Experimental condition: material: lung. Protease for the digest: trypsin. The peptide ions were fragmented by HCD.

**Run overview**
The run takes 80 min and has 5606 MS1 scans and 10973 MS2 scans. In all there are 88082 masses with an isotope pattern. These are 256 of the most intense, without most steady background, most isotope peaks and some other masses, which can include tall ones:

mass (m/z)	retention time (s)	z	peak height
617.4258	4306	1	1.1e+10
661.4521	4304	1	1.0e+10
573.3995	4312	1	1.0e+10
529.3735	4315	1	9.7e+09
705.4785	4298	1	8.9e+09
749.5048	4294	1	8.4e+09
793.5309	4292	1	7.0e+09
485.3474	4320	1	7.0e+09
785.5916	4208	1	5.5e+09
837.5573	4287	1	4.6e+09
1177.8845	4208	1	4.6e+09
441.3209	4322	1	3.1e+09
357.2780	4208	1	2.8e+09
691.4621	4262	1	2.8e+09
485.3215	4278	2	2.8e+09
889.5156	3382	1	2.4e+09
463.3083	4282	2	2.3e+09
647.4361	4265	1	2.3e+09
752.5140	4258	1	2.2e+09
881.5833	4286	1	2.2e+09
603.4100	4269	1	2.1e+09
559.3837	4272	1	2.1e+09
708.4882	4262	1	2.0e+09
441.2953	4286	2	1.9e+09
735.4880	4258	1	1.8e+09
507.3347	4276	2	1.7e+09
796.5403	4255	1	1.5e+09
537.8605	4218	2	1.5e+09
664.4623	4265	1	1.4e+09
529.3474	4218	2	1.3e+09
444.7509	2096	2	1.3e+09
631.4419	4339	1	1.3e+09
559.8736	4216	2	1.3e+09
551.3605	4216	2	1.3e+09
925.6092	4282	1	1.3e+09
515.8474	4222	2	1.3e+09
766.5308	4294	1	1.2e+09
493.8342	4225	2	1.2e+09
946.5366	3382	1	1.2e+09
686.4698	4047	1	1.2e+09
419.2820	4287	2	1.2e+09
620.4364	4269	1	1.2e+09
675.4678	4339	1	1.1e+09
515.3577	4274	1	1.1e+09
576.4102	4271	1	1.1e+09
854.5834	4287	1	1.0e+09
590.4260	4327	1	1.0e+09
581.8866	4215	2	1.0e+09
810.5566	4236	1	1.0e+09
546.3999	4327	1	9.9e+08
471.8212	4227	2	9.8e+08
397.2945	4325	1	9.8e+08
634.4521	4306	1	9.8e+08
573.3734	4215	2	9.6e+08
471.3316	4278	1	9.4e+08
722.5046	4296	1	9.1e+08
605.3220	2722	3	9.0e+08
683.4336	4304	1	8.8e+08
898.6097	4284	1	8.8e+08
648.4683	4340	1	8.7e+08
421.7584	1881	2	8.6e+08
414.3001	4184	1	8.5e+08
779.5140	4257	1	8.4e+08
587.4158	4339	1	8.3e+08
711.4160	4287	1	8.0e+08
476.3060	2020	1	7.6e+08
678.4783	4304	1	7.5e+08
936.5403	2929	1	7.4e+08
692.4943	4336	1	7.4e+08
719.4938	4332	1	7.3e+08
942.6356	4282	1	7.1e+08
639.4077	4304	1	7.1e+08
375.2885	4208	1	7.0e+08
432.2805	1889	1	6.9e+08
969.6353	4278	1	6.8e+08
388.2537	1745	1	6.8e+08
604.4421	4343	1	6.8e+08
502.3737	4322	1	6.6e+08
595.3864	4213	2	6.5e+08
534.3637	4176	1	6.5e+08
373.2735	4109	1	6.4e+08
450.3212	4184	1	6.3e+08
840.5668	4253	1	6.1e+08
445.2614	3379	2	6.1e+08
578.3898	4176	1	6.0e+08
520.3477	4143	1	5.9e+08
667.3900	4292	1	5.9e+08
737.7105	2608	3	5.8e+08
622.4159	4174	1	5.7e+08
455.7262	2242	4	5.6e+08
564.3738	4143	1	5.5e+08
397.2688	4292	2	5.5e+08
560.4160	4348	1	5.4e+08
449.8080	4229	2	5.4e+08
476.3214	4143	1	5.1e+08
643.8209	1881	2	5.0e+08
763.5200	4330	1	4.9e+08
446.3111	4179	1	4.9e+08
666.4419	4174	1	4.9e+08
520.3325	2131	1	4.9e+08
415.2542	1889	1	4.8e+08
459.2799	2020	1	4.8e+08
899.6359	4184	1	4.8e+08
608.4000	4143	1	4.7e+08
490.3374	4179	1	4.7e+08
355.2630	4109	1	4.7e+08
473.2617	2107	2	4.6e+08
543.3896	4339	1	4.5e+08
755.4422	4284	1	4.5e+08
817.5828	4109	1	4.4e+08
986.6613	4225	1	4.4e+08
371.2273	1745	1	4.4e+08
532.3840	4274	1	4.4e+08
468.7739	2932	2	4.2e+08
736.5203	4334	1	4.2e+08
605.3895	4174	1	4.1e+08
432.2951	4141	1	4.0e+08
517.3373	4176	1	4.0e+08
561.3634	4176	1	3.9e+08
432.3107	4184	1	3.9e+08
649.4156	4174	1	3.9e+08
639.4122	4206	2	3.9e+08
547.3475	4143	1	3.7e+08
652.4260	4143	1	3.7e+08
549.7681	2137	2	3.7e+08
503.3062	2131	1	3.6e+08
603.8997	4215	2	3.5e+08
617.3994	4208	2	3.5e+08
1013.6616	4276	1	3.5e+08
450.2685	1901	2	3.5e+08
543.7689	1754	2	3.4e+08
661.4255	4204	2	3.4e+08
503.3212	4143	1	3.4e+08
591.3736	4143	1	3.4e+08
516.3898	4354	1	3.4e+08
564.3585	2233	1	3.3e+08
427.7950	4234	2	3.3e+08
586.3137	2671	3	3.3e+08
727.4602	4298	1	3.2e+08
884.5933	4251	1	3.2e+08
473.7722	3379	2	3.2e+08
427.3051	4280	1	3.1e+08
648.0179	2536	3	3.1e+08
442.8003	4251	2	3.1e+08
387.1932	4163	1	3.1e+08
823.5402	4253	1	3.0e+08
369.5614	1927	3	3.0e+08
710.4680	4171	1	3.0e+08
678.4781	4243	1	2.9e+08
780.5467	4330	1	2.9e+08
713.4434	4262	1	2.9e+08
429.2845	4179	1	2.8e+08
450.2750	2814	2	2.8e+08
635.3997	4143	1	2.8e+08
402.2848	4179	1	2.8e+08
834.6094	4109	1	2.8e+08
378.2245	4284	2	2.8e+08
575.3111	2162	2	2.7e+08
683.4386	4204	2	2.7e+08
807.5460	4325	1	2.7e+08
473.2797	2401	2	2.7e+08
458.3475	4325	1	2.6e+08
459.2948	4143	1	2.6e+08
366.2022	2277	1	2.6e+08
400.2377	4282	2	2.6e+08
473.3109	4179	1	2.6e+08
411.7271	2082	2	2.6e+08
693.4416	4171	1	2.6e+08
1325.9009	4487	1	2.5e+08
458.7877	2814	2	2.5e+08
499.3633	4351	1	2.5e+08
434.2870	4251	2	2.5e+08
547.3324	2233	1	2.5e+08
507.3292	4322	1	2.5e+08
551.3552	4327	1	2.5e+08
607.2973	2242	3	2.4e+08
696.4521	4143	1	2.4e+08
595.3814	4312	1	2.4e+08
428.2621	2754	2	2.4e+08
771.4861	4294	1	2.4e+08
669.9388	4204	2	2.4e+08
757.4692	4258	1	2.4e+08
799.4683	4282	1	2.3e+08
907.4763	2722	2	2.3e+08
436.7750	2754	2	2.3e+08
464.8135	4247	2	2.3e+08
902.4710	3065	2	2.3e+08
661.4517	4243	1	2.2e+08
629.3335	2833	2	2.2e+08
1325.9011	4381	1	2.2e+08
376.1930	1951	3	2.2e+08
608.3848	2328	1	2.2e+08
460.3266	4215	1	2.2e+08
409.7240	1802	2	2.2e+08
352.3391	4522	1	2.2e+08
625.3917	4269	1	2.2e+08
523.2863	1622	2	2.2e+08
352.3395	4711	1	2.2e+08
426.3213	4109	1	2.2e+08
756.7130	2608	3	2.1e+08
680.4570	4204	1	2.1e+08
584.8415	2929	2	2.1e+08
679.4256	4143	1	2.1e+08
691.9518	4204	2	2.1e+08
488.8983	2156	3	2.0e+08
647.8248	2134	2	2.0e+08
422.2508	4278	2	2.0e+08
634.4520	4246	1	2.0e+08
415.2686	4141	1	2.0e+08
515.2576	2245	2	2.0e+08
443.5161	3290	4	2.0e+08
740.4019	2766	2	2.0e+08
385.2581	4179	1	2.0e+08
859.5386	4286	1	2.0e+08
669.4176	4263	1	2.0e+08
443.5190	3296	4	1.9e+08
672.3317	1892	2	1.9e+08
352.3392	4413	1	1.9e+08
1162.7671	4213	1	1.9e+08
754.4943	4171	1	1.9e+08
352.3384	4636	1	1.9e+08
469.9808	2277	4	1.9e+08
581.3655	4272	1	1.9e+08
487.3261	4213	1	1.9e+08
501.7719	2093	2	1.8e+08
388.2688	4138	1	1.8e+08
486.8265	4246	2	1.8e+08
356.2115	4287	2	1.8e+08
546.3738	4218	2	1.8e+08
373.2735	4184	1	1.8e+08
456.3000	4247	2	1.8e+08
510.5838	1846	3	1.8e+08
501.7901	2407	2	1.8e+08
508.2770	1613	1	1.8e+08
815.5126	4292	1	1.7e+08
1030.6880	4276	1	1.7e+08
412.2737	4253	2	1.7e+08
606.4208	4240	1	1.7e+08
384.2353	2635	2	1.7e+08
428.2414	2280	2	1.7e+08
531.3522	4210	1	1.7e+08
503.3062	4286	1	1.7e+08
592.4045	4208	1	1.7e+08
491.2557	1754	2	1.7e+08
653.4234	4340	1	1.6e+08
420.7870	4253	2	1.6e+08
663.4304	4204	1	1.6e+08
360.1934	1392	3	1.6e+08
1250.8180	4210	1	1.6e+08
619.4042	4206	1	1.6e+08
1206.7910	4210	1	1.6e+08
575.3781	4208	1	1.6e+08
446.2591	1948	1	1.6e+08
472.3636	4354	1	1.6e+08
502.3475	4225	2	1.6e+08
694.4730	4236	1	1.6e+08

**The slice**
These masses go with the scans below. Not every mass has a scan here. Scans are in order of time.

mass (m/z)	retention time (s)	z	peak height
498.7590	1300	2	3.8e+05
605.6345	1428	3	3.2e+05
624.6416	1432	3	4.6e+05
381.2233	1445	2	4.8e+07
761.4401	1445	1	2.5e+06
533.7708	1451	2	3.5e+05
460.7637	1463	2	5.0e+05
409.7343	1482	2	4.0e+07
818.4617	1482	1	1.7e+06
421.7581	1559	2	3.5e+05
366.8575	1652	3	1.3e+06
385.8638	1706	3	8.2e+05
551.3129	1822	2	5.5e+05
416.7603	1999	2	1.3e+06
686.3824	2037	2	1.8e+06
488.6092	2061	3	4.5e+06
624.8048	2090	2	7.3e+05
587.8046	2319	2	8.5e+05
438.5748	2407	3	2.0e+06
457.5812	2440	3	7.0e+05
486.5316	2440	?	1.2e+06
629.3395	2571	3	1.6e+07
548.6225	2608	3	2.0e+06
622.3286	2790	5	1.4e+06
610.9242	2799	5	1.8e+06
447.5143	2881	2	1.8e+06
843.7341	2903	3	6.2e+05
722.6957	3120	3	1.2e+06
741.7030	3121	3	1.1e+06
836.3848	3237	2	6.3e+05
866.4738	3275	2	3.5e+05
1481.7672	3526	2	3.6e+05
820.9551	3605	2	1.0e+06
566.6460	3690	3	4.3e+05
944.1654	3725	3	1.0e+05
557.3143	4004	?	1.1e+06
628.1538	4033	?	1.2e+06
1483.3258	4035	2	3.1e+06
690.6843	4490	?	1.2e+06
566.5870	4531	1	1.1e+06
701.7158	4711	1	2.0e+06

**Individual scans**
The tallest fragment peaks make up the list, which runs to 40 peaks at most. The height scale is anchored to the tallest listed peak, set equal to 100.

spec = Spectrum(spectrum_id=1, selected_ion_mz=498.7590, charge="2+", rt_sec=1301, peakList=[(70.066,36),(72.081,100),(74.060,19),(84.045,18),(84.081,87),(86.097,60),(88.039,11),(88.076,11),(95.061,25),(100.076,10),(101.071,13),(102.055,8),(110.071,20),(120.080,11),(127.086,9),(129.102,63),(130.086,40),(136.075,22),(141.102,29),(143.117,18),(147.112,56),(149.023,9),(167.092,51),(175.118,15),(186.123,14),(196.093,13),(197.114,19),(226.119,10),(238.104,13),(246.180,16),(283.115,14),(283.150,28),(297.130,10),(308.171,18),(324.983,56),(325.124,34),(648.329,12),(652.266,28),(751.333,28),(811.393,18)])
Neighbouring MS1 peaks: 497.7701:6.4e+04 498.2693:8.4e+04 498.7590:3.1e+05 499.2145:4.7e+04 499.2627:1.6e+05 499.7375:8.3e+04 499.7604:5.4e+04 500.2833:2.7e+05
Sequence: (cam)-HLNDDVVK - 0.40; H(cam)LNDDVVK - 0.20; something else - 0.40
Fragment ions (best match):
72.081 → immonium V
84.081 → immonium K-NH3
86.097 → immonium L/I
88.039 → immonium D
110.071 → immonium H
129.102 → y(1)-H2O+
130.086 → y(1)-NH3+
147.112 → y(1)+
167.092 → a(1)+
246.180 → y(2)+
308.171 → b(2)+
652.266 → b(5)+
751.333 → b(6)+

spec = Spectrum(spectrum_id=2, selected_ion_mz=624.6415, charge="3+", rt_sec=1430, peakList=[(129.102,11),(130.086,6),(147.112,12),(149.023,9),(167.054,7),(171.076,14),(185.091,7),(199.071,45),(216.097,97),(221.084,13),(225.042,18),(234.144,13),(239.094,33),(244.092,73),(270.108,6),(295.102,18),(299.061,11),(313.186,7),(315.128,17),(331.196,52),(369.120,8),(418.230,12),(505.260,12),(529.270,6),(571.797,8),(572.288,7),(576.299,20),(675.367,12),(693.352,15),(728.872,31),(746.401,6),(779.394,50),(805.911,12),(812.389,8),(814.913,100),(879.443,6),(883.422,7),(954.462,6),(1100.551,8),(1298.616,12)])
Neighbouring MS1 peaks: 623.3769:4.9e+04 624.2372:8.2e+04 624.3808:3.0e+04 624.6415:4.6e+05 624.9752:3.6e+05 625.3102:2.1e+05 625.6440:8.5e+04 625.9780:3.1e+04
Sequence: (cam)-GEATAERPGEAAVASSPSK - 0.90
Fragment ions:
129.102 → y(1)-H2O+
130.086 → y(1)-NH3+
147.112 → y(1)+
185.091 → int SP
216.097 → a(2)+
234.144 → y(2)+
244.092 → b(2)+
313.186 → y(3)-H2O+
315.128 → b(3)+
331.196 → y(3)+
418.230 → y(4)+
505.260 → y(5)+
576.299 → y(6)+
675.367 → y(7)+
693.352 → y(14)++
728.872 → y(15)++
746.401 → y(8)+
779.394 → y(16)++
805.911 → y(17)-H2O++
814.913 → y(17)++
879.443 → y(18)++
1100.551 → y(12)+

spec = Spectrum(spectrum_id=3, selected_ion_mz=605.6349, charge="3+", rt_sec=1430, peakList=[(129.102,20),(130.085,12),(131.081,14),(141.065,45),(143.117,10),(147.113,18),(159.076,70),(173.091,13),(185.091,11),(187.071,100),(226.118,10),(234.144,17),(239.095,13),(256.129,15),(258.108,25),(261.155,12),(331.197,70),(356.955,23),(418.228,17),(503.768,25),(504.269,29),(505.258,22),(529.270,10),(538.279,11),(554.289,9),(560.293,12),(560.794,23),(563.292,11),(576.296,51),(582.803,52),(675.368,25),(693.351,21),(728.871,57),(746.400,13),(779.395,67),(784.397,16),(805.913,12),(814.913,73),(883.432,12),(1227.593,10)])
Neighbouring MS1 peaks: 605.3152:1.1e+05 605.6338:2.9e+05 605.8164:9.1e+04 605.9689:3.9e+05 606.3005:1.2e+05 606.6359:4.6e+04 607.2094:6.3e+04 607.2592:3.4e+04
Against scan 2, the neutral mass is about 57.02 Da lighter. Recurring here: that scan's y(5)+, y(6)+, y(7)+, y(8)+, y(14)++, y(15)++, y(16)++ and y(17)++. Moved by the same mass: that scan's b(2)+ to 187.071, b(3)+ to 258.108.
Sequence: GEATAERPGEAAVASSPSK - 0.99
Fragment ions:
129.102 → y(1)-H2O+
130.085 → y(1)-NH3+
147.113 → y(1)+
159.076 → a(2)+
173.091 → int AT
185.091 → int SP
187.071 → b(2)+
234.144 → y(2)+
258.108 → b(3)+
331.197 → y(3)+
418.228 → y(4)+
505.258 → y(5)+
576.296 → y(6)+
675.368 → y(7)+
693.351 → y(14)++
728.871 → y(15)++
746.400 → y(8)+
779.395 → y(16)++
805.913 → y(17)-H2O++
814.913 → y(17)++

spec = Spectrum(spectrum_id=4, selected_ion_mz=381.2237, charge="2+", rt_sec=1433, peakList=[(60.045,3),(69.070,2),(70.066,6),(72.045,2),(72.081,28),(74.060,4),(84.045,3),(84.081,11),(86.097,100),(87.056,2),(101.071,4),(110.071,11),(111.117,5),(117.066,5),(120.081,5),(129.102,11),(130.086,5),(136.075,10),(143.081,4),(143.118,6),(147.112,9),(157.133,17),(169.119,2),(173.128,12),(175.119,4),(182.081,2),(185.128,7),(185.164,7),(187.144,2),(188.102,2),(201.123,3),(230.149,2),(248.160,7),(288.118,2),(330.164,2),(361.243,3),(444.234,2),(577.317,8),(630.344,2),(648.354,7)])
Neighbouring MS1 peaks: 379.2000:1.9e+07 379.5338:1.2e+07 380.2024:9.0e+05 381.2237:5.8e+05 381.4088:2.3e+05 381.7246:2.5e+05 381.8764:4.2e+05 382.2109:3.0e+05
Sequence: LATDLTK - 0.95
Fragment ions:
74.060 → immonium T
84.081 → immonium K-NH3
86.097 → immonium L/I
129.102 → y(1)-H2O+
130.086 → y(1)-NH3+
147.112 → y(1)+
157.133 → a(2)+
185.128 → b(2)+
230.149 → y(2)-H2O+
248.160 → y(2)+
288.118 → int ATD
330.164 → int TDL
361.243 → y(3)+
577.317 → y(5)+
630.344 → y(6)-H2O+
648.354 → y(6)+

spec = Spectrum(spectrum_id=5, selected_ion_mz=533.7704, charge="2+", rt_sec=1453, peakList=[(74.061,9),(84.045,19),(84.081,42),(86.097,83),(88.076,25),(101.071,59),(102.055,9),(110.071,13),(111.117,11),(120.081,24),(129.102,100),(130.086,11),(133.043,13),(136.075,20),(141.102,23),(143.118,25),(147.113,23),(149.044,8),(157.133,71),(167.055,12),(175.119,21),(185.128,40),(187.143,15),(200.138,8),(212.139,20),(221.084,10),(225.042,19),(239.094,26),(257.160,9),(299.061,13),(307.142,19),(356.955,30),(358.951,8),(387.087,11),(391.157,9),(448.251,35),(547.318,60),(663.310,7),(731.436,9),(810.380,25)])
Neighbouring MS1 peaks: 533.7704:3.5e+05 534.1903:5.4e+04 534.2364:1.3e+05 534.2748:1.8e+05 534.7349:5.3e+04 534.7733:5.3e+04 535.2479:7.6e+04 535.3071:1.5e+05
Sequence: (cam)-AKFENLC(cam)K - 0.65; something else - 0.35
Fragment ions:
84.045 → immonium E-H2O
84.081 → immonium K-NH3
86.097 → immonium L/I
101.071 → a(1)+
102.055 → immonium E
120.081 → immonium F
129.102 → y(1)-H2O+
130.086 → y(1)-NH3+
133.043 → immonium C(cam)
147.113 → y(1)+
257.160 → b(2)+
307.142 → y(2)+
391.157 → int FEN
663.310 → y(5)+
810.380 → y(6)+

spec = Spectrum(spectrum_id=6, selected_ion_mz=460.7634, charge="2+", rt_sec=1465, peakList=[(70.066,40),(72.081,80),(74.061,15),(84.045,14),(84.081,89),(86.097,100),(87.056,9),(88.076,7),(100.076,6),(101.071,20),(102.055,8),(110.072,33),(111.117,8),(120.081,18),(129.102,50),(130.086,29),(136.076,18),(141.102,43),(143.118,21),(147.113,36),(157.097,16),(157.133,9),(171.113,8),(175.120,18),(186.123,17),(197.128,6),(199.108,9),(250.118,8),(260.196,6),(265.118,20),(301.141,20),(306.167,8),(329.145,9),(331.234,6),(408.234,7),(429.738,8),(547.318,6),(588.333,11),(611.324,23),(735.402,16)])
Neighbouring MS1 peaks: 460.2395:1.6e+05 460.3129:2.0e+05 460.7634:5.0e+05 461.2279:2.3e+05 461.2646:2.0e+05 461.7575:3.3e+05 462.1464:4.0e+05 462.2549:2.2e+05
Sequence: (cam)-KFAADAIK - 0.85; something else - 0.15
Fragment ions:
84.081 → immonium K-NH3
86.097 → immonium L/I
120.081 → immonium F
129.102 → y(1)-H2O+
130.086 → y(1)-NH3+
147.113 → y(1)+
186.123 → b(1)+
260.196 → y(2)+
329.145 → int AADA
331.234 → y(3)+
588.333 → y(6)+
735.402 → y(7)+

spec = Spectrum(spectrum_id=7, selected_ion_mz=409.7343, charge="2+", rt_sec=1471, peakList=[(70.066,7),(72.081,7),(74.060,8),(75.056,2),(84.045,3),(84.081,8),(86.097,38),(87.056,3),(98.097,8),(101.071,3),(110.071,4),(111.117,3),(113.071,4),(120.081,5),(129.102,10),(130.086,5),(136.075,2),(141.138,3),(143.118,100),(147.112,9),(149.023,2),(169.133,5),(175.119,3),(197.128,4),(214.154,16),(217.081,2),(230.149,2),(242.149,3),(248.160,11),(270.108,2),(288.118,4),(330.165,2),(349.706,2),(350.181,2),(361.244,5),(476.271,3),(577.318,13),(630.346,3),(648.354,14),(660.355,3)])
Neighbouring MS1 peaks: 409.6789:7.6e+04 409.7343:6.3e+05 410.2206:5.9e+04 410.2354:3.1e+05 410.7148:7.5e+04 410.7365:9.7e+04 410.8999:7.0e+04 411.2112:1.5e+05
Against scan 4, this peptide measures about 57.02 Da heavier. The peaks in common include scan 4's y(1)+, y(2)+, y(3)+, y(5)+ and y(6)+. Moved by the same mass: scan 4's b(2)+ to 242.149.
Sequence: (cam)-LATDLTK - 0.90
Fragment ions:
74.060 → immonium T
84.081 → immonium K-NH3
86.097 → immonium L/I
129.102 → y(1)-H2O+
130.086 → y(1)-NH3+
143.118 → a(1)+
147.112 → y(1)+
214.154 → a(2)+
217.081 → int TD
230.149 → y(2)-H2O+
242.149 → b(2)+
248.160 → y(2)+
270.108 → int ATD-H2O
288.118 → int ATD
330.165 → int TDL
361.244 → y(3)+
476.271 → y(4)+
577.318 → y(5)+
630.346 → y(6)-H2O+
648.354 → y(6)+

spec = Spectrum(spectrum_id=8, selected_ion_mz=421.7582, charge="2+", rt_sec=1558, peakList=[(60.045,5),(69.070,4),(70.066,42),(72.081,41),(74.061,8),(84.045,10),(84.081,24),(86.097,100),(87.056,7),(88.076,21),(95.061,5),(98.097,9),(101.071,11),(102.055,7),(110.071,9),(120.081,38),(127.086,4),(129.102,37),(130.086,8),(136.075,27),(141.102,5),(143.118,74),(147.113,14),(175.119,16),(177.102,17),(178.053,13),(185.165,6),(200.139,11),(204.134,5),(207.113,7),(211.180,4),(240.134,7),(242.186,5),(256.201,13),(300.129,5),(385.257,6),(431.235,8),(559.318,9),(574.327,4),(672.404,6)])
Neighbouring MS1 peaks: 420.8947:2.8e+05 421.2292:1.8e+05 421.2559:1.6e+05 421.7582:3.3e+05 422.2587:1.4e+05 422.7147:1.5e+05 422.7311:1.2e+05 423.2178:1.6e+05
Sequence: (cam)-LINNAIK - 0.70; something else - 0.30
Fragment ions:
84.081 → immonium K-NH3
86.097 → immonium L/I
87.056 → immonium N
129.102 → y(1)-H2O+
130.086 → y(1)-NH3+
143.118 → a(1)+
147.113 → y(1)+
242.186 → y(2)-H2O+
256.201 → a(2)+
300.129 → int NNA
559.318 → y(5)+
672.404 → y(6)+

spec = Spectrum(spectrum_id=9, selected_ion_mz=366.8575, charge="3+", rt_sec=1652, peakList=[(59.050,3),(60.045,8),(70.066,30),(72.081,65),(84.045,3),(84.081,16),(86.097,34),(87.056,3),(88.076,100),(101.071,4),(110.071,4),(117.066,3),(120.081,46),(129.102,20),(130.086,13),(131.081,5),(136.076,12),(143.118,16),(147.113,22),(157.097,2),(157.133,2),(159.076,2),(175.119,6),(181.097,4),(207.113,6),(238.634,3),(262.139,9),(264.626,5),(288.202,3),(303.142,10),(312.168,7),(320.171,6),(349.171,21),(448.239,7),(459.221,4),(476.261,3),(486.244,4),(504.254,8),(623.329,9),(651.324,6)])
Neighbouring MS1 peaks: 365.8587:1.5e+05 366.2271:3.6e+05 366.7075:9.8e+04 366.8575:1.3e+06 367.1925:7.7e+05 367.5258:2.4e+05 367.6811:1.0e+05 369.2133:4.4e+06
Sequence: YRPSFVSDK - 0.99
Fragment ions:
60.045 → immonium S
70.066 → immonium P
72.081 → immonium V
84.081 → immonium K-NH3
120.081 → immonium F
129.102 → y(1)-H2O+
130.086 → y(1)-NH3+
136.076 → immonium Y
147.113 → y(1)+
262.139 → y(2)+
303.142 → b(2)-NH3+
320.171 → b(2)+
349.171 → y(3)+
448.239 → y(4)+
476.261 → a(4)+
486.244 → b(4)-H2O+
504.254 → b(4)+
623.329 → a(5)+
651.324 → b(5)+

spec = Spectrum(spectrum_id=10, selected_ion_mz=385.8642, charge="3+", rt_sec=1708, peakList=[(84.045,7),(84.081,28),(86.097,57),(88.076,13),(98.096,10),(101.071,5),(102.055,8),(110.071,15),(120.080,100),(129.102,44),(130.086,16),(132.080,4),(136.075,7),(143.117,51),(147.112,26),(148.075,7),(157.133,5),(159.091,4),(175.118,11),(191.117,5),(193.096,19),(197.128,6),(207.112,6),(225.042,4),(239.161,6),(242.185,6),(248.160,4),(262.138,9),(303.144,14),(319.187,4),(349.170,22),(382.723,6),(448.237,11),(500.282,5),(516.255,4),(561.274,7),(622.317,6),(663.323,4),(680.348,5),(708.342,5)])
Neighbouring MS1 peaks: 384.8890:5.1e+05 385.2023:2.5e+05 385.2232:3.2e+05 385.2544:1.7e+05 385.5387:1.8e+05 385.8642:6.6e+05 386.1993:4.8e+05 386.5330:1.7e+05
Sequence: (cam)-YRPSFVSDK - 0.40; something else - 0.60
Fragment ions:
84.081 → immonium K-NH3
120.080 → immonium F
129.102 → y(1)-H2O+
130.086 → y(1)-NH3+
136.075 → immonium Y
147.112 → y(1)+
193.096 → a(1)+
262.138 → y(2)+
349.170 → y(3)+
448.237 → y(4)+
561.274 → b(4)+
680.348 → a(5)+
708.342 → b(5)+

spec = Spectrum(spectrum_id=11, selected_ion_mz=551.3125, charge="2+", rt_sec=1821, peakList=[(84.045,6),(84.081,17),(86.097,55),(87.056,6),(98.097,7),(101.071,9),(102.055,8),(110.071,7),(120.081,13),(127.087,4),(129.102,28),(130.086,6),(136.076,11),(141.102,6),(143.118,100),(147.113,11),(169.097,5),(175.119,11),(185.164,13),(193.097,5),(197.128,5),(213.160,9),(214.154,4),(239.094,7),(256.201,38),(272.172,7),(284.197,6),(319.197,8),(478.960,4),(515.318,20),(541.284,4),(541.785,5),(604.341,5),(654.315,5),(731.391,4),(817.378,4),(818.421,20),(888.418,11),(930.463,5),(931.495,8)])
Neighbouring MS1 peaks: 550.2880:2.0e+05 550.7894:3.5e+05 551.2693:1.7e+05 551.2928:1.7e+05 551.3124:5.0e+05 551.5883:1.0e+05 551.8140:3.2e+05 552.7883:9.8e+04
Sequence: (cam)-LLSTDPVTAK - 0.75; something else - 0.25
Fragment ions:
84.081 → immonium K-NH3
86.097 → immonium L/I
129.102 → y(1)-H2O+
130.086 → y(1)-NH3+
143.118 → a(1)+
147.113 → y(1)+
197.128 → int PV
256.201 → a(2)+
284.197 → b(2)+
319.197 → y(3)+
515.318 → y(5)+
731.391 → y(7)+
818.421 → y(8)+

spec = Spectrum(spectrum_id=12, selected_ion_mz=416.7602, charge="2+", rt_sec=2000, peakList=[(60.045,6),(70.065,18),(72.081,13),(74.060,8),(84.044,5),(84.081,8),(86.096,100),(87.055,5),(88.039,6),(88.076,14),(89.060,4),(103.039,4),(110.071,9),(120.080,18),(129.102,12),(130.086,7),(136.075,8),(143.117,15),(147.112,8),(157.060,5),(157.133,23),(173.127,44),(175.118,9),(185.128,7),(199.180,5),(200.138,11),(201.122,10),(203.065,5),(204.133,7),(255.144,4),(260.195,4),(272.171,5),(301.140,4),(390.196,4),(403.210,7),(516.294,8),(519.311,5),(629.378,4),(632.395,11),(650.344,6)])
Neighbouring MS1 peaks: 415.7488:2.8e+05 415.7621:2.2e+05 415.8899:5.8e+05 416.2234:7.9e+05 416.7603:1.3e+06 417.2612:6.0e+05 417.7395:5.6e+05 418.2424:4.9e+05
Sequence: SILASTLK - 0.65; something else - 0.35
Fragment ions:
60.045 → a(1)+
74.060 → immonium T
84.081 → immonium K-NH3
86.096 → immonium L/I
129.102 → y(1)-H2O+
130.086 → y(1)-NH3+
147.112 → y(1)+
157.133 → int LA-CO
173.127 → a(2)+
185.128 → int LA
201.122 → b(2)+
260.195 → y(2)+
519.311 → y(5)+
632.395 → y(6)+

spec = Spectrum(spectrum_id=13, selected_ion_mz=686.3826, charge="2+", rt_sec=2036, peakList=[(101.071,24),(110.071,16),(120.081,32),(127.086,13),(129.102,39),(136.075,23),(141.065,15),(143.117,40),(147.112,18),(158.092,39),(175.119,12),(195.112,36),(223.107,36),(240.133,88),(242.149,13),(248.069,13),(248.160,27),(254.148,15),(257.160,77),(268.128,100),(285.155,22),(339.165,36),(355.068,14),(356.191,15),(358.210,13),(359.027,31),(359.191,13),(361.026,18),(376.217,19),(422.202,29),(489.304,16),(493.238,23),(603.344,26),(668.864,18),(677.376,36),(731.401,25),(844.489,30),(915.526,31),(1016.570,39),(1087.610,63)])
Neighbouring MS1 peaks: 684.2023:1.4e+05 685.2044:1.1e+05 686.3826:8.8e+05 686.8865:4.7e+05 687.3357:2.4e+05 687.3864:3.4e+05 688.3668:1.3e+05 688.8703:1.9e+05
Sequence: (cam)-QVATALQNLQTK - 0.45; something else - 0.55
Fragment ions:
101.071 → immonium Q
129.102 → y(1)-H2O+
147.112 → y(1)+
158.092 → a(1)+
242.149 → int LQ
248.160 → y(2)+
257.160 → a(2)+
268.128 → b(2)-NH3+
285.155 → b(2)+
339.165 → b(3)-NH3+
356.191 → b(3)+
358.210 → y(3)-H2O+
359.191 → y(3)-NH3+
376.217 → y(3)+
489.304 → y(4)+
603.344 → y(5)+
677.376 → precursor-H2O++
731.401 → y(6)+
844.489 → y(7)+
915.526 → y(8)+
1016.570 → y(9)+
1087.610 → y(10)+

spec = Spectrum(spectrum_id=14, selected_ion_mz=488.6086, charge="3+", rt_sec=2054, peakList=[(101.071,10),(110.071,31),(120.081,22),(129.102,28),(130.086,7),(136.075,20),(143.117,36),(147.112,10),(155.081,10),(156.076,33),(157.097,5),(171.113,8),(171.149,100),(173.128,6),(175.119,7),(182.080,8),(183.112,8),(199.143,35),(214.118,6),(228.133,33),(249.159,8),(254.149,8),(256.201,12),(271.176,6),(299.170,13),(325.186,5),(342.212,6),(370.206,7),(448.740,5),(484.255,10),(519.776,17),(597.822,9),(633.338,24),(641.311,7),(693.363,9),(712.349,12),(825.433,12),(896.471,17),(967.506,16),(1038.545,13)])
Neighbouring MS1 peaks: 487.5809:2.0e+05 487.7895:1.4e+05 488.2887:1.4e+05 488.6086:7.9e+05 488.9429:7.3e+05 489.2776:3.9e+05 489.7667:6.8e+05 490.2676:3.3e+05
Sequence: VVAGVAAALAH(cam)KYH - 0.65; VVAGVAAALAHK(cam)YH - 0.05; something else - 0.30
Fragment ions (best match):
110.071 → immonium H
129.102 → int GV-CO
136.075 → immonium Y
143.117 → int VA-CO
156.076 → y(1)+
157.097 → int GV
171.113 → int VA
171.149 → a(2)+
199.143 → b(2)+
214.118 → int AAA
228.133 → int VAG
299.170 → int AGVA
448.740 → y(7)++
484.255 → y(8)++
519.776 → y(9)++
597.822 → y(11)++
633.338 → y(12)++
641.311 → y(4)+
712.349 → y(5)+
825.433 → y(6)+
896.471 → y(7)+
967.506 → y(8)+
1038.545 → y(9)+

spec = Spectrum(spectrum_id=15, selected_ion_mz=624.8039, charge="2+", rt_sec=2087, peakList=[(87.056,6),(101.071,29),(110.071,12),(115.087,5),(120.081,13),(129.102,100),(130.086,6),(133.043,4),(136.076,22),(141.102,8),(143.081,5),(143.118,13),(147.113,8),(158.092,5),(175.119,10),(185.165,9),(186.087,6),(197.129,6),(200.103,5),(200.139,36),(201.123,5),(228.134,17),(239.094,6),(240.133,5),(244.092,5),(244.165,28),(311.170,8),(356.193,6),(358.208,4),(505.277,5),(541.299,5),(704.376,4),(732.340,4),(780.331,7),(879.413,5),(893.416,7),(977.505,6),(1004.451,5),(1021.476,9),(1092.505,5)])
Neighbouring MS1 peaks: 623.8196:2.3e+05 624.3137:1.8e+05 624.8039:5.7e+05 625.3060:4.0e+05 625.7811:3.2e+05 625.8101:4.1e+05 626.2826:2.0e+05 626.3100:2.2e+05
Sequence: (cam)-VAQLC(cam)DFNPK - 0.85; something else - 0.15
Fragment ions:
87.056 → immonium N
101.071 → immonium Q
120.081 → immonium F
129.102 → a(1)+
130.086 → y(1)-NH3+
133.043 → immonium C(cam)
147.113 → y(1)+
200.103 → int AQ
200.139 → a(2)+
228.134 → b(2)+
244.165 → y(2)+
356.193 → b(3)+
358.208 → y(3)+
505.277 → y(4)+
780.331 → y(6)+
893.416 → y(7)+
1004.451 → y(8)-NH3+
1021.476 → y(8)+
1092.505 → y(9)+

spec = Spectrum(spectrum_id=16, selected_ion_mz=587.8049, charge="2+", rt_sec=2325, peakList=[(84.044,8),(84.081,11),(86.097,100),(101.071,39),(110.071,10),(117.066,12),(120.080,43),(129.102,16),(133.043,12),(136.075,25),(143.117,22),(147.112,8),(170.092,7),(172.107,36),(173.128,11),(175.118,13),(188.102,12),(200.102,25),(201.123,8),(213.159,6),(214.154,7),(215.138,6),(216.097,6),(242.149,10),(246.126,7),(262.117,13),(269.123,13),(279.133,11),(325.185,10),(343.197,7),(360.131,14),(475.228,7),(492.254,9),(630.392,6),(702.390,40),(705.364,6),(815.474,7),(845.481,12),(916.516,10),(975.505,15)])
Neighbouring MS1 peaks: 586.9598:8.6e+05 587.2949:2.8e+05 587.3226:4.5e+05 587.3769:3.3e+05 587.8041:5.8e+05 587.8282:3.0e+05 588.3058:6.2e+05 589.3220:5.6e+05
Sequence: (cam)-AAC(cam)LPLPGYR - 0.65; something else - 0.35
Fragment ions:
86.097 → immonium L/I
101.071 → a(1)+
133.043 → immonium C(cam)
136.075 → immonium Y
172.107 → a(2)+
175.118 → y(1)+
200.102 → b(2)+
360.131 → b(3)+
475.228 → y(4)-NH3+
492.254 → y(4)+
702.390 → y(6)+
815.474 → y(7)+
975.505 → y(8)+

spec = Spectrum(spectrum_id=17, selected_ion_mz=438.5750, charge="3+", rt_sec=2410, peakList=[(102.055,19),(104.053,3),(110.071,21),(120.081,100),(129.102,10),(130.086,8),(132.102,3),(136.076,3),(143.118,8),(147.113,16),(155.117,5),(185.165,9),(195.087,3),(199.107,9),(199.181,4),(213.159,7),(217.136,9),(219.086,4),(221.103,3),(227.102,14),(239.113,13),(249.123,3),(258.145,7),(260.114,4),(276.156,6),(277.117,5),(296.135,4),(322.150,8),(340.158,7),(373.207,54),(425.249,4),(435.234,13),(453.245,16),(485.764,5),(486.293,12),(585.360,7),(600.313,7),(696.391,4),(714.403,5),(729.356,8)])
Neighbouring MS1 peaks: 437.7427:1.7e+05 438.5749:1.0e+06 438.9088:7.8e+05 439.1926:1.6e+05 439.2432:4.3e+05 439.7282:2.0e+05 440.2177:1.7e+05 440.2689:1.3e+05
Sequence: HTTIFEVLPEK - 0.99
Fragment ions:
102.055 → immonium E
110.071 → immonium H
120.081 → immonium F
129.102 → y(1)-H2O+
130.086 → y(1)-NH3+
147.113 → y(1)+
185.165 → int VL-CO
199.107 → int PE-CO
213.159 → int VL
221.103 → b(2)-H2O+
227.102 → int PE
239.113 → b(2)+
249.123 → int FE-CO
258.145 → y(2)-H2O+
276.156 → y(2)+
277.117 → int FE
322.150 → b(3)-H2O+
340.158 → b(3)+
373.207 → y(3)+
425.249 → a(4)+
435.234 → b(4)-H2O+
453.245 → b(4)+
486.293 → y(4)+
585.360 → y(5)+
600.313 → b(5)+
696.391 → y(6)-H2O+
714.403 → y(6)+
729.356 → b(6)+

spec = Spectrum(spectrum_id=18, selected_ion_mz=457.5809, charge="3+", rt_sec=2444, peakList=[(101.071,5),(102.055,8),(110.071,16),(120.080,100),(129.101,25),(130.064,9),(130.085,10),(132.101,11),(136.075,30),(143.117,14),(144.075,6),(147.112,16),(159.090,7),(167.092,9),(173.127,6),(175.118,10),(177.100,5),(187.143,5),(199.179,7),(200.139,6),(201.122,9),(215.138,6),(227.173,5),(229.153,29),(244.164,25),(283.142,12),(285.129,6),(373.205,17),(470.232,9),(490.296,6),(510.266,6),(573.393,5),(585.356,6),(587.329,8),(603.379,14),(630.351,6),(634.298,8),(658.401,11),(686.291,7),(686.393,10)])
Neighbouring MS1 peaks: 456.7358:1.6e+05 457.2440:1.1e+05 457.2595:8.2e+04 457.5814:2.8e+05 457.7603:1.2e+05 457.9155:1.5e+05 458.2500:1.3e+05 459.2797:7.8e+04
Sequence: (cam)-HTTIFEVLPEK - 0.35; H(cam)TTIFEVLPEK - 0.05; something else - 0.60
Fragment ions (best match):
102.055 → immonium E
110.071 → immonium H
120.080 → immonium F
129.101 → y(1)-H2O+
130.085 → y(1)-NH3+
147.112 → y(1)+
167.092 → a(1)+
373.205 → y(3)+
510.266 → b(4)+
585.356 → y(5)+

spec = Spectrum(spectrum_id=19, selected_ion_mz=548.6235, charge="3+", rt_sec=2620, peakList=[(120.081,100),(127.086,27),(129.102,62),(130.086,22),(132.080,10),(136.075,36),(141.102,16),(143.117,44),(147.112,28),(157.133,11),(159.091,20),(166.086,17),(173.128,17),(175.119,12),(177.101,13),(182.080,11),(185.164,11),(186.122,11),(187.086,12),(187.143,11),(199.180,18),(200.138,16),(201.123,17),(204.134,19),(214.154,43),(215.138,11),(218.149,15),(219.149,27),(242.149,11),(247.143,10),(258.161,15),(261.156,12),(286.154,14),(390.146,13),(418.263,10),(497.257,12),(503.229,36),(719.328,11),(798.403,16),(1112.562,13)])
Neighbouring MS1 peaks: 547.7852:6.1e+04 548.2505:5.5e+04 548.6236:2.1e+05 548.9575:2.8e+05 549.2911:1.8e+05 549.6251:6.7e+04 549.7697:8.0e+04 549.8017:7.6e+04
Sequence: VWFVSNIDGTH(cam)IAK - 0.35; something else - 0.65
Fragment ions:
120.081 → immonium F
129.102 → y(1)-H2O+
130.086 → y(1)-NH3+
147.112 → y(1)+
159.091 → immonium W
200.138 → y(2)-H2O+
201.123 → y(2)-NH3+
218.149 → y(2)+
258.161 → a(2)+
286.154 → b(2)+
798.403 → y(7)+
1112.562 → y(10)+

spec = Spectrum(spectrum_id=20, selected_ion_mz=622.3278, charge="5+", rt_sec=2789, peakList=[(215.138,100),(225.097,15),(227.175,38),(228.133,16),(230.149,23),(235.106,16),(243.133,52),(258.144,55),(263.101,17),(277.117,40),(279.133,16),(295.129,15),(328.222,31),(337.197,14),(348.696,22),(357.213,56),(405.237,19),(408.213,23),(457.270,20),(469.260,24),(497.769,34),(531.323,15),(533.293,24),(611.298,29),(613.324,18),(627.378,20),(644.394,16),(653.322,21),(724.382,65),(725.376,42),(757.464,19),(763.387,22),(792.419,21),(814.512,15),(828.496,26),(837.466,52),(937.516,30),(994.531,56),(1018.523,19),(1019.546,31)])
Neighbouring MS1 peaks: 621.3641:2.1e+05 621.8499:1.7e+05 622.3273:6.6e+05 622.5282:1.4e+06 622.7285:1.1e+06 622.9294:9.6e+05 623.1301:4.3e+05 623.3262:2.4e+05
Sequence: LLSHC(cam)LLVTLASHHPADFTPAVH(cam)ASLDK - 0.35; something else - 0.65
Fragment ions:
215.138 → int TL
225.097 → int SH
227.175 → b(2)+
235.106 → int DF-CO
258.144 → y(5)-H2O++
263.101 → int DF
357.213 → y(3)-H2O+
497.769 → y(9)++
533.293 → y(5)+
611.298 → b(5)+
653.322 → y(18)+++
724.382 → b(6)+
763.387 → y(14)++
837.466 → b(7)+
994.531 → y(9)+

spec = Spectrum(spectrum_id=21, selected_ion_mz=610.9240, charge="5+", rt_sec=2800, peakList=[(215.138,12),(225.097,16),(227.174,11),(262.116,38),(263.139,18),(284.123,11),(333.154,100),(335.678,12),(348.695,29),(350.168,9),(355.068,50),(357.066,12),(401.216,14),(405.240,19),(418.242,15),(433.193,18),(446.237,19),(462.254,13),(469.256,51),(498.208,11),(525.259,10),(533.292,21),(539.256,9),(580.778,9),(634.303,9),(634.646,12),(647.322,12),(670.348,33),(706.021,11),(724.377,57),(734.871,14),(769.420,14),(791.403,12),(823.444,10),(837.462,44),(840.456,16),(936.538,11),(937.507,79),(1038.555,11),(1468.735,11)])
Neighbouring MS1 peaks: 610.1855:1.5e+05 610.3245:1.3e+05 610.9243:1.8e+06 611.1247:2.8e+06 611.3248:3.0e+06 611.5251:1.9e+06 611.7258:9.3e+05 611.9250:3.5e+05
Sequence: LLSHC(cam)LLVTLASHHPADFTPAVHASLDK - 0.90
Fragment ions:
215.138 → int TL
225.097 → int SH
227.174 → b(2)+
284.123 → int PAD
335.678 → y(6)++
433.193 → int ASHH
462.254 → y(4)+
469.256 → y(9)++
498.208 → int LSHC(cam)
533.292 → y(5)+
670.348 → y(6)+
724.377 → b(6)+
734.871 → y(14)++
769.420 → y(7)+
837.462 → b(7)+
840.456 → y(8)+
936.538 → b(8)+
937.507 → y(9)+
1038.555 → y(10)+
1468.735 → y(14)+

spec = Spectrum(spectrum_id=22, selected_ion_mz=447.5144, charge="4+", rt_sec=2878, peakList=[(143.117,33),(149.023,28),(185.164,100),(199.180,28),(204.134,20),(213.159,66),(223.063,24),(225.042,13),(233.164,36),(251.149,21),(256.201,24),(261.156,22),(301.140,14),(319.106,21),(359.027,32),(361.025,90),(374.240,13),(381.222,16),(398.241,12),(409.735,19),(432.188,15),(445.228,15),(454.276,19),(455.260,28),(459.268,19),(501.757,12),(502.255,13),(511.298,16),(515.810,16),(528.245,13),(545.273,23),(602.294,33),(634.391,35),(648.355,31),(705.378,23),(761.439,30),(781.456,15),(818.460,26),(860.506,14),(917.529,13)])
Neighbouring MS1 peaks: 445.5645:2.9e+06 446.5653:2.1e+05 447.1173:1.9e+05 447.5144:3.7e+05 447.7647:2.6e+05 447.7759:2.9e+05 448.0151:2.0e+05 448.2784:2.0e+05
Sequence: no reliable match

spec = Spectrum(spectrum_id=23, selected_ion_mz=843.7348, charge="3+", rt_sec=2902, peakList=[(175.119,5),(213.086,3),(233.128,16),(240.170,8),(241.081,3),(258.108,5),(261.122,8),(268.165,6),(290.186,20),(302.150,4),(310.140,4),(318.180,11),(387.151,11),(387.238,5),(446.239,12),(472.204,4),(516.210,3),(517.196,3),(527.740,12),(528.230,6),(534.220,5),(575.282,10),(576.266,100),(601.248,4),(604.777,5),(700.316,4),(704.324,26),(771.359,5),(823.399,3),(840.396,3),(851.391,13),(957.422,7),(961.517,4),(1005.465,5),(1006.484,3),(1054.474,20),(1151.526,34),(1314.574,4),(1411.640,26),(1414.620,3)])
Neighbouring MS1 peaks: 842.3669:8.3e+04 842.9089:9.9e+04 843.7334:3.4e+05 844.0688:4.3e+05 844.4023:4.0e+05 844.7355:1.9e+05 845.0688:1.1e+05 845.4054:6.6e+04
Sequence: no confident match

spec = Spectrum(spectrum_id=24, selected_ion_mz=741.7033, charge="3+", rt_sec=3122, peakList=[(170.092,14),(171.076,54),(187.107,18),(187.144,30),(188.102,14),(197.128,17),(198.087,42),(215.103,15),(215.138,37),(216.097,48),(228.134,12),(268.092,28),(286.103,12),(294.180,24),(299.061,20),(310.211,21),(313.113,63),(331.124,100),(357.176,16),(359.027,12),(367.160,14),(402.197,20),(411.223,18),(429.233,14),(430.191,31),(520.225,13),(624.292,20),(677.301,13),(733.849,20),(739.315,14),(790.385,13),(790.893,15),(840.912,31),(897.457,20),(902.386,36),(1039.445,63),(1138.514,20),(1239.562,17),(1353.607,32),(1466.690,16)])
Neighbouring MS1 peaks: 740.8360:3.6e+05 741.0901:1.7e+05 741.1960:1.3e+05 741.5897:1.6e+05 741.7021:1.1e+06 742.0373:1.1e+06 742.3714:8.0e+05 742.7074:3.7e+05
Sequence: (cam)-GTDVITLLNTVHYDSDQFK - 0.75; something else - 0.25
Fragment ions:
187.107 → int DV-CO
187.144 → int IT-CO
188.102 → a(2)+
197.128 → int IT-H2O
198.087 → b(2)-H2O+
215.103 → int DV
215.138 → int IT
216.097 → b(2)+
228.134 → int LN
294.180 → y(2)+
313.113 → b(3)-H2O+
331.124 → b(3)+
402.197 → a(4)+
429.233 → int TDVI
430.191 → b(4)+
520.225 → y(8)++
624.292 → y(5)+
677.301 → y(11)++
733.849 → y(12)++
739.315 → y(6)+
790.385 → y(13)++
790.893 → y(13)++ M+1
840.912 → y(14)++
897.457 → y(15)++
902.386 → y(7)+
1039.445 → y(8)+
1138.514 → y(9)+
1239.562 → y(10)+
1353.607 → y(11)+
1466.690 → y(12)+

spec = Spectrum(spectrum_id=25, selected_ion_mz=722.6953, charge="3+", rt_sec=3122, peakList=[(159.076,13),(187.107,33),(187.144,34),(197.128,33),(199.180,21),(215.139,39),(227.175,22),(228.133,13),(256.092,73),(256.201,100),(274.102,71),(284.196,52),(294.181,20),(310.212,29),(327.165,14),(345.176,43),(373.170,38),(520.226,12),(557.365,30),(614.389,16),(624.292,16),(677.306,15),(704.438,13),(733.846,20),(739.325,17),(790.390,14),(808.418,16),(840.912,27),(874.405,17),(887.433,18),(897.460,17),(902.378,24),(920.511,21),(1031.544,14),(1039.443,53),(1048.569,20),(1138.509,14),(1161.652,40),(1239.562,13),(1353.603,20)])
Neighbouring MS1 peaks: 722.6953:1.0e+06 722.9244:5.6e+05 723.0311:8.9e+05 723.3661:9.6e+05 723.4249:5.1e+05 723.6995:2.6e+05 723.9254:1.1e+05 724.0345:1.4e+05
Sequence: GTDVITLLNTVHYDSDQFK - 0.99
Fragment ions:
159.076 → b(2)+
187.144 → int IT-CO
197.128 → int IT-H2O
199.180 → int LL-CO
215.139 → int IT
227.175 → int LL
228.133 → int LN
256.092 → b(3)-H2O+
274.102 → b(3)+
294.181 → y(2)+
345.176 → a(4)+
373.170 → b(4)+
520.226 → y(8)++
624.292 → y(5)+
677.306 → y(11)++
733.846 → y(12)++
739.325 → y(6)+
790.390 → y(13)++
840.912 → y(14)++
897.460 → y(15)++
902.378 → y(7)+
1039.443 → y(8)+
1138.509 → y(9)+
1239.562 → y(10)+
1353.603 → y(11)+

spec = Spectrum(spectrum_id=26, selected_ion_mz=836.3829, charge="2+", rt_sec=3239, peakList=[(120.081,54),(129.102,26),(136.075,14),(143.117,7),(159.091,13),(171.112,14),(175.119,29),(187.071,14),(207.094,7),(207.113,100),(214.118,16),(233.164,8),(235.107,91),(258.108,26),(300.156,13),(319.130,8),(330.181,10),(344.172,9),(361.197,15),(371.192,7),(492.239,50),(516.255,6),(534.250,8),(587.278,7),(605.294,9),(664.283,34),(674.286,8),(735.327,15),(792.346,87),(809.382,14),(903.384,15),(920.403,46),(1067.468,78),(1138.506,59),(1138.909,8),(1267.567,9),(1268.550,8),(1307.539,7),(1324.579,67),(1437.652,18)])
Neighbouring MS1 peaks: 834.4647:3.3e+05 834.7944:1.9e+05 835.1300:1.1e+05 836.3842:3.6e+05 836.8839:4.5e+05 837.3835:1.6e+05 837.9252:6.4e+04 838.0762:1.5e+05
Sequence: SFIGEAFQGAGDMWR - 0.99
Fragment ions:
120.081 → immonium F
143.117 → int IG-CO
159.091 → immonium W
171.112 → int IG
175.119 → y(1)+
187.071 → int GE
207.113 → a(2)+
235.107 → b(2)+
258.108 → int GEA
300.156 → int IGE
330.181 → b(3)-H2O+
344.172 → y(2)-NH3+
361.197 → y(2)+
371.192 → int IGEA
492.239 → y(3)+
534.250 → b(5)+
587.278 → b(6)-H2O+
605.294 → b(6)+
664.283 → y(5)+
735.327 → y(6)+
792.346 → y(7)+
903.384 → y(8)-NH3+
920.403 → y(8)+
1067.468 → y(9)+
1138.506 → y(10)+
1267.567 → y(11)+
1307.539 → y(12)-NH3+
1324.579 → y(12)+
1437.652 → y(13)+

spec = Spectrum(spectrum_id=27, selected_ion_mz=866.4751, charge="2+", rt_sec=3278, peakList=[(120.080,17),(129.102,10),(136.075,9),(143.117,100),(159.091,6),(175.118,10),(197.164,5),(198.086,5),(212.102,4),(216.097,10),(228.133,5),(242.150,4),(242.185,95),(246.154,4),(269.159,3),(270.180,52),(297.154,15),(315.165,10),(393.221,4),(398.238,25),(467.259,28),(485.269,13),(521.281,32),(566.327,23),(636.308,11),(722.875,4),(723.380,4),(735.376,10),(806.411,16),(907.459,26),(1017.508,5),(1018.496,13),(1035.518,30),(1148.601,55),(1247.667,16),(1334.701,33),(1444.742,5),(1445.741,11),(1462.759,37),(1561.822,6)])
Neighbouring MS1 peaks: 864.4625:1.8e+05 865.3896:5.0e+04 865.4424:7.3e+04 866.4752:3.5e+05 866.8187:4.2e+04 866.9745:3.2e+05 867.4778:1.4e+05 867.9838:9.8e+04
Sequence: (cam)-IVQSVIQTAVDQFAR - 0.75; something else - 0.25
Fragment ions:
120.080 → immonium F
143.117 → a(1)+
175.118 → y(1)+
198.086 → int QS-H2O
216.097 → int QS
228.133 → int VQ
242.150 → int IQ
242.185 → a(2)+
246.154 → y(2)+
270.180 → b(2)+
297.154 → int VQS-H2O
315.165 → int VQS
393.221 → y(3)+
398.238 → b(3)+
467.259 → b(4)-H2O+
485.269 → b(4)+
521.281 → y(4)+
566.327 → b(5)-H2O+
636.308 → y(5)+
722.875 → y(13)-H2O++
723.380 → y(13)-H2O++ M+1
735.376 → y(6)+
806.411 → y(7)+
907.459 → y(8)+
1017.508 → y(9)-H2O+
1018.496 → y(9)-NH3+
1035.518 → y(9)+
1148.601 → y(10)+
1247.667 → y(11)+
1334.701 → y(12)+
1444.742 → y(13)-H2O+
1445.741 → y(13)-NH3+
1462.759 → y(13)+
1561.822 → y(14)+

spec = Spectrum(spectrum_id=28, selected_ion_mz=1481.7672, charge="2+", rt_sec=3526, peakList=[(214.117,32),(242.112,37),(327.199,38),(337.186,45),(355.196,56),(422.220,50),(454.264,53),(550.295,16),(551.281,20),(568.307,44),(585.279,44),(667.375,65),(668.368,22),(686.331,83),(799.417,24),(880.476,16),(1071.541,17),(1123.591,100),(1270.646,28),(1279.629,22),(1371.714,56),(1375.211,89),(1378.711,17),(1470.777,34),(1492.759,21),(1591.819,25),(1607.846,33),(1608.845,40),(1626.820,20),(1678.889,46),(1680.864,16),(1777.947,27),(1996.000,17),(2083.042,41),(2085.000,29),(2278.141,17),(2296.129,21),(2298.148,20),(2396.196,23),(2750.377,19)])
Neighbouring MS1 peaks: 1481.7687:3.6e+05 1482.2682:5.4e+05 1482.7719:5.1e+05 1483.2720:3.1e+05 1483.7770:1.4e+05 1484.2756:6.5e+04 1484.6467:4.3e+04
Sequence: (cam)-GVPGSIVNVSSMVAHVTFPNLITYSSTK - 0.55; something else - 0.45
Fragment ions:
214.117 → b(2)+
242.112 → int PGS
327.199 → int IVN
355.196 → int PGSI
422.220 → y(4)+
454.264 → int PGSIV
550.295 → b(6)-H2O+
568.307 → b(6)+
585.279 → y(5)+
667.375 → b(7)+
686.331 → y(6)+
799.417 → y(7)+
880.476 → b(9)+
1123.591 → y(10)+
1270.646 → y(11)+
1371.714 → y(12)+
1375.211 → y(26)++
1470.777 → y(13)+
1492.759 → b(15)+
1591.819 → b(16)+
1607.846 → y(14)+
1608.845 → y(14)+ M+1
1678.889 → y(15)+
1777.947 → y(16)+
1996.000 → y(18)+
2083.042 → y(19)+
2278.141 → y(21)-H2O+
2296.129 → y(21)+

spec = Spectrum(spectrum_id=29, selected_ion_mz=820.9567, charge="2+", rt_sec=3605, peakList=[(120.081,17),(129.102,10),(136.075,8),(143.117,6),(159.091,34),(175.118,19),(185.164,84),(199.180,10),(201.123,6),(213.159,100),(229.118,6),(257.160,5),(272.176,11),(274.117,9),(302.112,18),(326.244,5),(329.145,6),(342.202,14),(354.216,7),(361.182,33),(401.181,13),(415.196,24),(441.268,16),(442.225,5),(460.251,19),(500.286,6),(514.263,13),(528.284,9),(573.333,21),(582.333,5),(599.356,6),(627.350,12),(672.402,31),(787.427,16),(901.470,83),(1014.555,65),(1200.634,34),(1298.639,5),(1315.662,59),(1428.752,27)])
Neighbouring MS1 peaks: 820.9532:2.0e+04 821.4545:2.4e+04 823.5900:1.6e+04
Sequence: VLIDWINDVLVGER - 0.99
Fragment ions:
159.091 → immonium W
175.118 → y(1)+
185.164 → a(2)+
201.123 → int ID-CO
213.159 → b(2)+
229.118 → int ID
274.117 → int DW-CO
302.112 → int DW
326.244 → b(3)+
329.145 → int NDV
342.202 → int LID
361.182 → y(3)+
415.196 → int IDW
441.268 → b(4)+
442.225 → int INDV
460.251 → y(4)+
573.333 → y(5)+
599.356 → a(5)+
627.350 → b(5)+
672.402 → y(6)+
787.427 → y(7)+
901.470 → y(8)+
1014.555 → y(9)+
1200.634 → y(10)+
1298.639 → y(11)-NH3+
1315.662 → y(11)+
1428.752 → y(12)+

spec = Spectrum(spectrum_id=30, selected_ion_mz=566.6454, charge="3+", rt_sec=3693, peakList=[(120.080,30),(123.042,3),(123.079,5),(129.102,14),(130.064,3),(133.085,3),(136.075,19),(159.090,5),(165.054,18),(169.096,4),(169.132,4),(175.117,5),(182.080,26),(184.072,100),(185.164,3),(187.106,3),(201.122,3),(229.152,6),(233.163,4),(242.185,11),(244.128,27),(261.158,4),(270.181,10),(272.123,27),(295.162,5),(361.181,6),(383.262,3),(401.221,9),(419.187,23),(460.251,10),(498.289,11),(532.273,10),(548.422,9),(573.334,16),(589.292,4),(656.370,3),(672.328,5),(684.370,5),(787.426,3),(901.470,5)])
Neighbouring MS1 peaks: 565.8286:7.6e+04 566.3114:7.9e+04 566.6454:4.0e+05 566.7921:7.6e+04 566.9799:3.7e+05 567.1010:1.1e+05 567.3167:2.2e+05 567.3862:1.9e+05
Against scan 29, this peptide measures about 57.02 Da heavier. The peaks in common include that scan's y(1)+, y(3)+, y(4)+, y(5)+, y(7)+ and y(8)+. Shifted by that mass: scan 29's b(2)+ to 270.181, b(3)+ to 383.262, b(4)+ to 498.289, b(5)+ to 684.370.
Sequence: (cam)-VLIDWINDVLVGER - 0.70; something else - 0.30
Fragment ions:
129.102 → a(1)+
159.090 → immonium W
175.117 → y(1)+
242.185 → a(2)+
270.181 → b(2)+
361.181 → y(3)+
383.262 → b(3)+
460.251 → y(4)+
498.289 → b(4)+
573.334 → y(5)+
656.370 → a(5)+
684.370 → b(5)+
787.426 → y(7)+
901.470 → y(8)+

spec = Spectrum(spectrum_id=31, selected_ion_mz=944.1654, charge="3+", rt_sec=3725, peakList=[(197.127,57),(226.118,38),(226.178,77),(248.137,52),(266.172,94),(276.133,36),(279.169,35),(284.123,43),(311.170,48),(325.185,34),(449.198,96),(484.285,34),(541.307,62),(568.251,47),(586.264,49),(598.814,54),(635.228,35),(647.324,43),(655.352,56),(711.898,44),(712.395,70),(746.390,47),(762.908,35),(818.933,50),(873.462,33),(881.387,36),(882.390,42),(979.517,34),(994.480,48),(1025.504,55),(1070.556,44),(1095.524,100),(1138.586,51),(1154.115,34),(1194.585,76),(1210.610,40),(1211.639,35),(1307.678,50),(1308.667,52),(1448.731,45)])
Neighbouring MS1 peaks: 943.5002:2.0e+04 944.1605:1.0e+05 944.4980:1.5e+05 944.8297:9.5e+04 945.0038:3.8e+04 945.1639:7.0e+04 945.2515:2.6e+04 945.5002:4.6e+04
Sequence: VDPVNFKLLSHC(cam)LLVTLASHHPADF - 0.90
Fragment ions:
284.123 → int PAD
311.170 → int PVN
449.198 → y(4)+
568.251 → y(5)-H2O+
586.264 → y(5)+
818.933 → b(14)++
881.387 → y(8)+
994.480 → y(9)+
1095.524 → y(10)+
1194.585 → y(11)+
1210.610 → y(21)++
1307.678 → y(12)+
1308.667 → y(23)++

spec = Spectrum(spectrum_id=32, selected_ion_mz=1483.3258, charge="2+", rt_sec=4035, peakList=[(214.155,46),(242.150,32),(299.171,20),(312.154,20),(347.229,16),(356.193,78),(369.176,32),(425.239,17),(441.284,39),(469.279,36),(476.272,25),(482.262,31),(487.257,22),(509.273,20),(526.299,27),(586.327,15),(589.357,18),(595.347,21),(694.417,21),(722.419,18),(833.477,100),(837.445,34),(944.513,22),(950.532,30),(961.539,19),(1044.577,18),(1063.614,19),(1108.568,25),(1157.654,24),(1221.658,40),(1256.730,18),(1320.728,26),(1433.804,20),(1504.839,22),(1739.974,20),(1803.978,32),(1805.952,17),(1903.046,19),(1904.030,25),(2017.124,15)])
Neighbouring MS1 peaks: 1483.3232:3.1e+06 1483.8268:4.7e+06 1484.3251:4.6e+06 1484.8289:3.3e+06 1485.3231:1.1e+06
Sequence: (cam)-ALGGIGPVDLLVNNAALVIM(ox)QPFLEVTK - 0.75; something else - 0.25
Fragment ions:
214.155 → a(2)+
242.150 → b(2)+
299.171 → b(3)+
312.154 → int PVD
347.229 → y(3)+
356.193 → b(4)+
369.176 → int GPVD
425.239 → int PVDL
441.284 → a(5)+
469.279 → b(5)+
476.272 → y(4)+
487.257 → int PFLE
526.299 → b(6)+
586.327 → int PFLEV
589.357 → y(5)+
722.419 → b(8)+
833.477 → y(7)+
837.445 → b(9)+
944.513 → y(8)-NH3+
950.532 → b(10)+
961.539 → y(8)+
1044.577 → y(9)-CH4SO+
1063.614 → b(11)+
1108.568 → y(9)+
1157.654 → y(10)-CH4SO+
1221.658 → y(10)+
1256.730 → y(11)-CH4SO+
1320.728 → y(11)+
1433.804 → y(12)+
1504.839 → y(13)+
1739.974 → y(16)-CH4SO+
1803.978 → y(16)+
1903.046 → y(17)+

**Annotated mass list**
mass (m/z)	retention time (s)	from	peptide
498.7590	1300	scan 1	(cam)-HLNDDVVK (only a guess)
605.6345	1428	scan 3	GEATAERPGEAAVASSPSK
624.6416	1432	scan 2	(cam)-GEATAERPGEAAVASSPSK
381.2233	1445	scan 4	LATDLTK
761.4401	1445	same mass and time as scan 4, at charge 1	LATDLTK
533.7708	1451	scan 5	(cam)-AKFENLC(cam)K (uncertain)
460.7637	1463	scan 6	(cam)-KFAADAIK
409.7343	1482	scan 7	(cam)-LATDLTK
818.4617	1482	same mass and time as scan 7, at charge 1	(cam)-LATDLTK
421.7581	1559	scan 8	(cam)-LINNAIK (uncertain)
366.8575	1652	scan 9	YRPSFVSDK
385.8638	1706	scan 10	(cam)-YRPSFVSDK (only a guess)
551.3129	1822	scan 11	(cam)-LLSTDPVTAK (uncertain)
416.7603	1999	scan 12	SILASTLK (uncertain)
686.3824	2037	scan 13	(cam)-QVATALQNLQTK (only a guess)
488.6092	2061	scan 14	VVAGVAAALAH(cam)KYH (uncertain)
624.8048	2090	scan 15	(cam)-VAQLC(cam)DFNPK
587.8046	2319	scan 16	(cam)-AAC(cam)LPLPGYR (uncertain)
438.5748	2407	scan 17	HTTIFEVLPEK
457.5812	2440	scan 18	(cam)-HTTIFEVLPEK (only a guess)
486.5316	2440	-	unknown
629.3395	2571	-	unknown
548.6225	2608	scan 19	VWFVSNIDGTH(cam)IAK (only a guess)
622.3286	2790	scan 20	LLSHC(cam)LLVTLASHHPADFTPAVH(cam)ASLDK (only a guess)
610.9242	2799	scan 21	LLSHC(cam)LLVTLASHHPADFTPAVHASLDK
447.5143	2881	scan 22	unknown
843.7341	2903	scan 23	unknown
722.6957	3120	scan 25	GTDVITLLNTVHYDSDQFK
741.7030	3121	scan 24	(cam)-GTDVITLLNTVHYDSDQFK (uncertain)
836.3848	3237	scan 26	SFIGEAFQGAGDMWR
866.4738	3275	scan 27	(cam)-IVQSVIQTAVDQFAR (uncertain)
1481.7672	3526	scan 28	(cam)-GVPGSIVNVSSMVAHVTFPNLITYSSTK (uncertain)
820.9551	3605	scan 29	VLIDWINDVLVGER
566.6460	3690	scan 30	(cam)-VLIDWINDVLVGER (uncertain)
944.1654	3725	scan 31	VDPVNFKLLSHC(cam)LLVTLASHHPADF
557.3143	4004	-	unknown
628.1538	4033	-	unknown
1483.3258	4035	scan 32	(cam)-ALGGIGPVDLLVNNAALVIM(ox)QPFLEVTK (uncertain)
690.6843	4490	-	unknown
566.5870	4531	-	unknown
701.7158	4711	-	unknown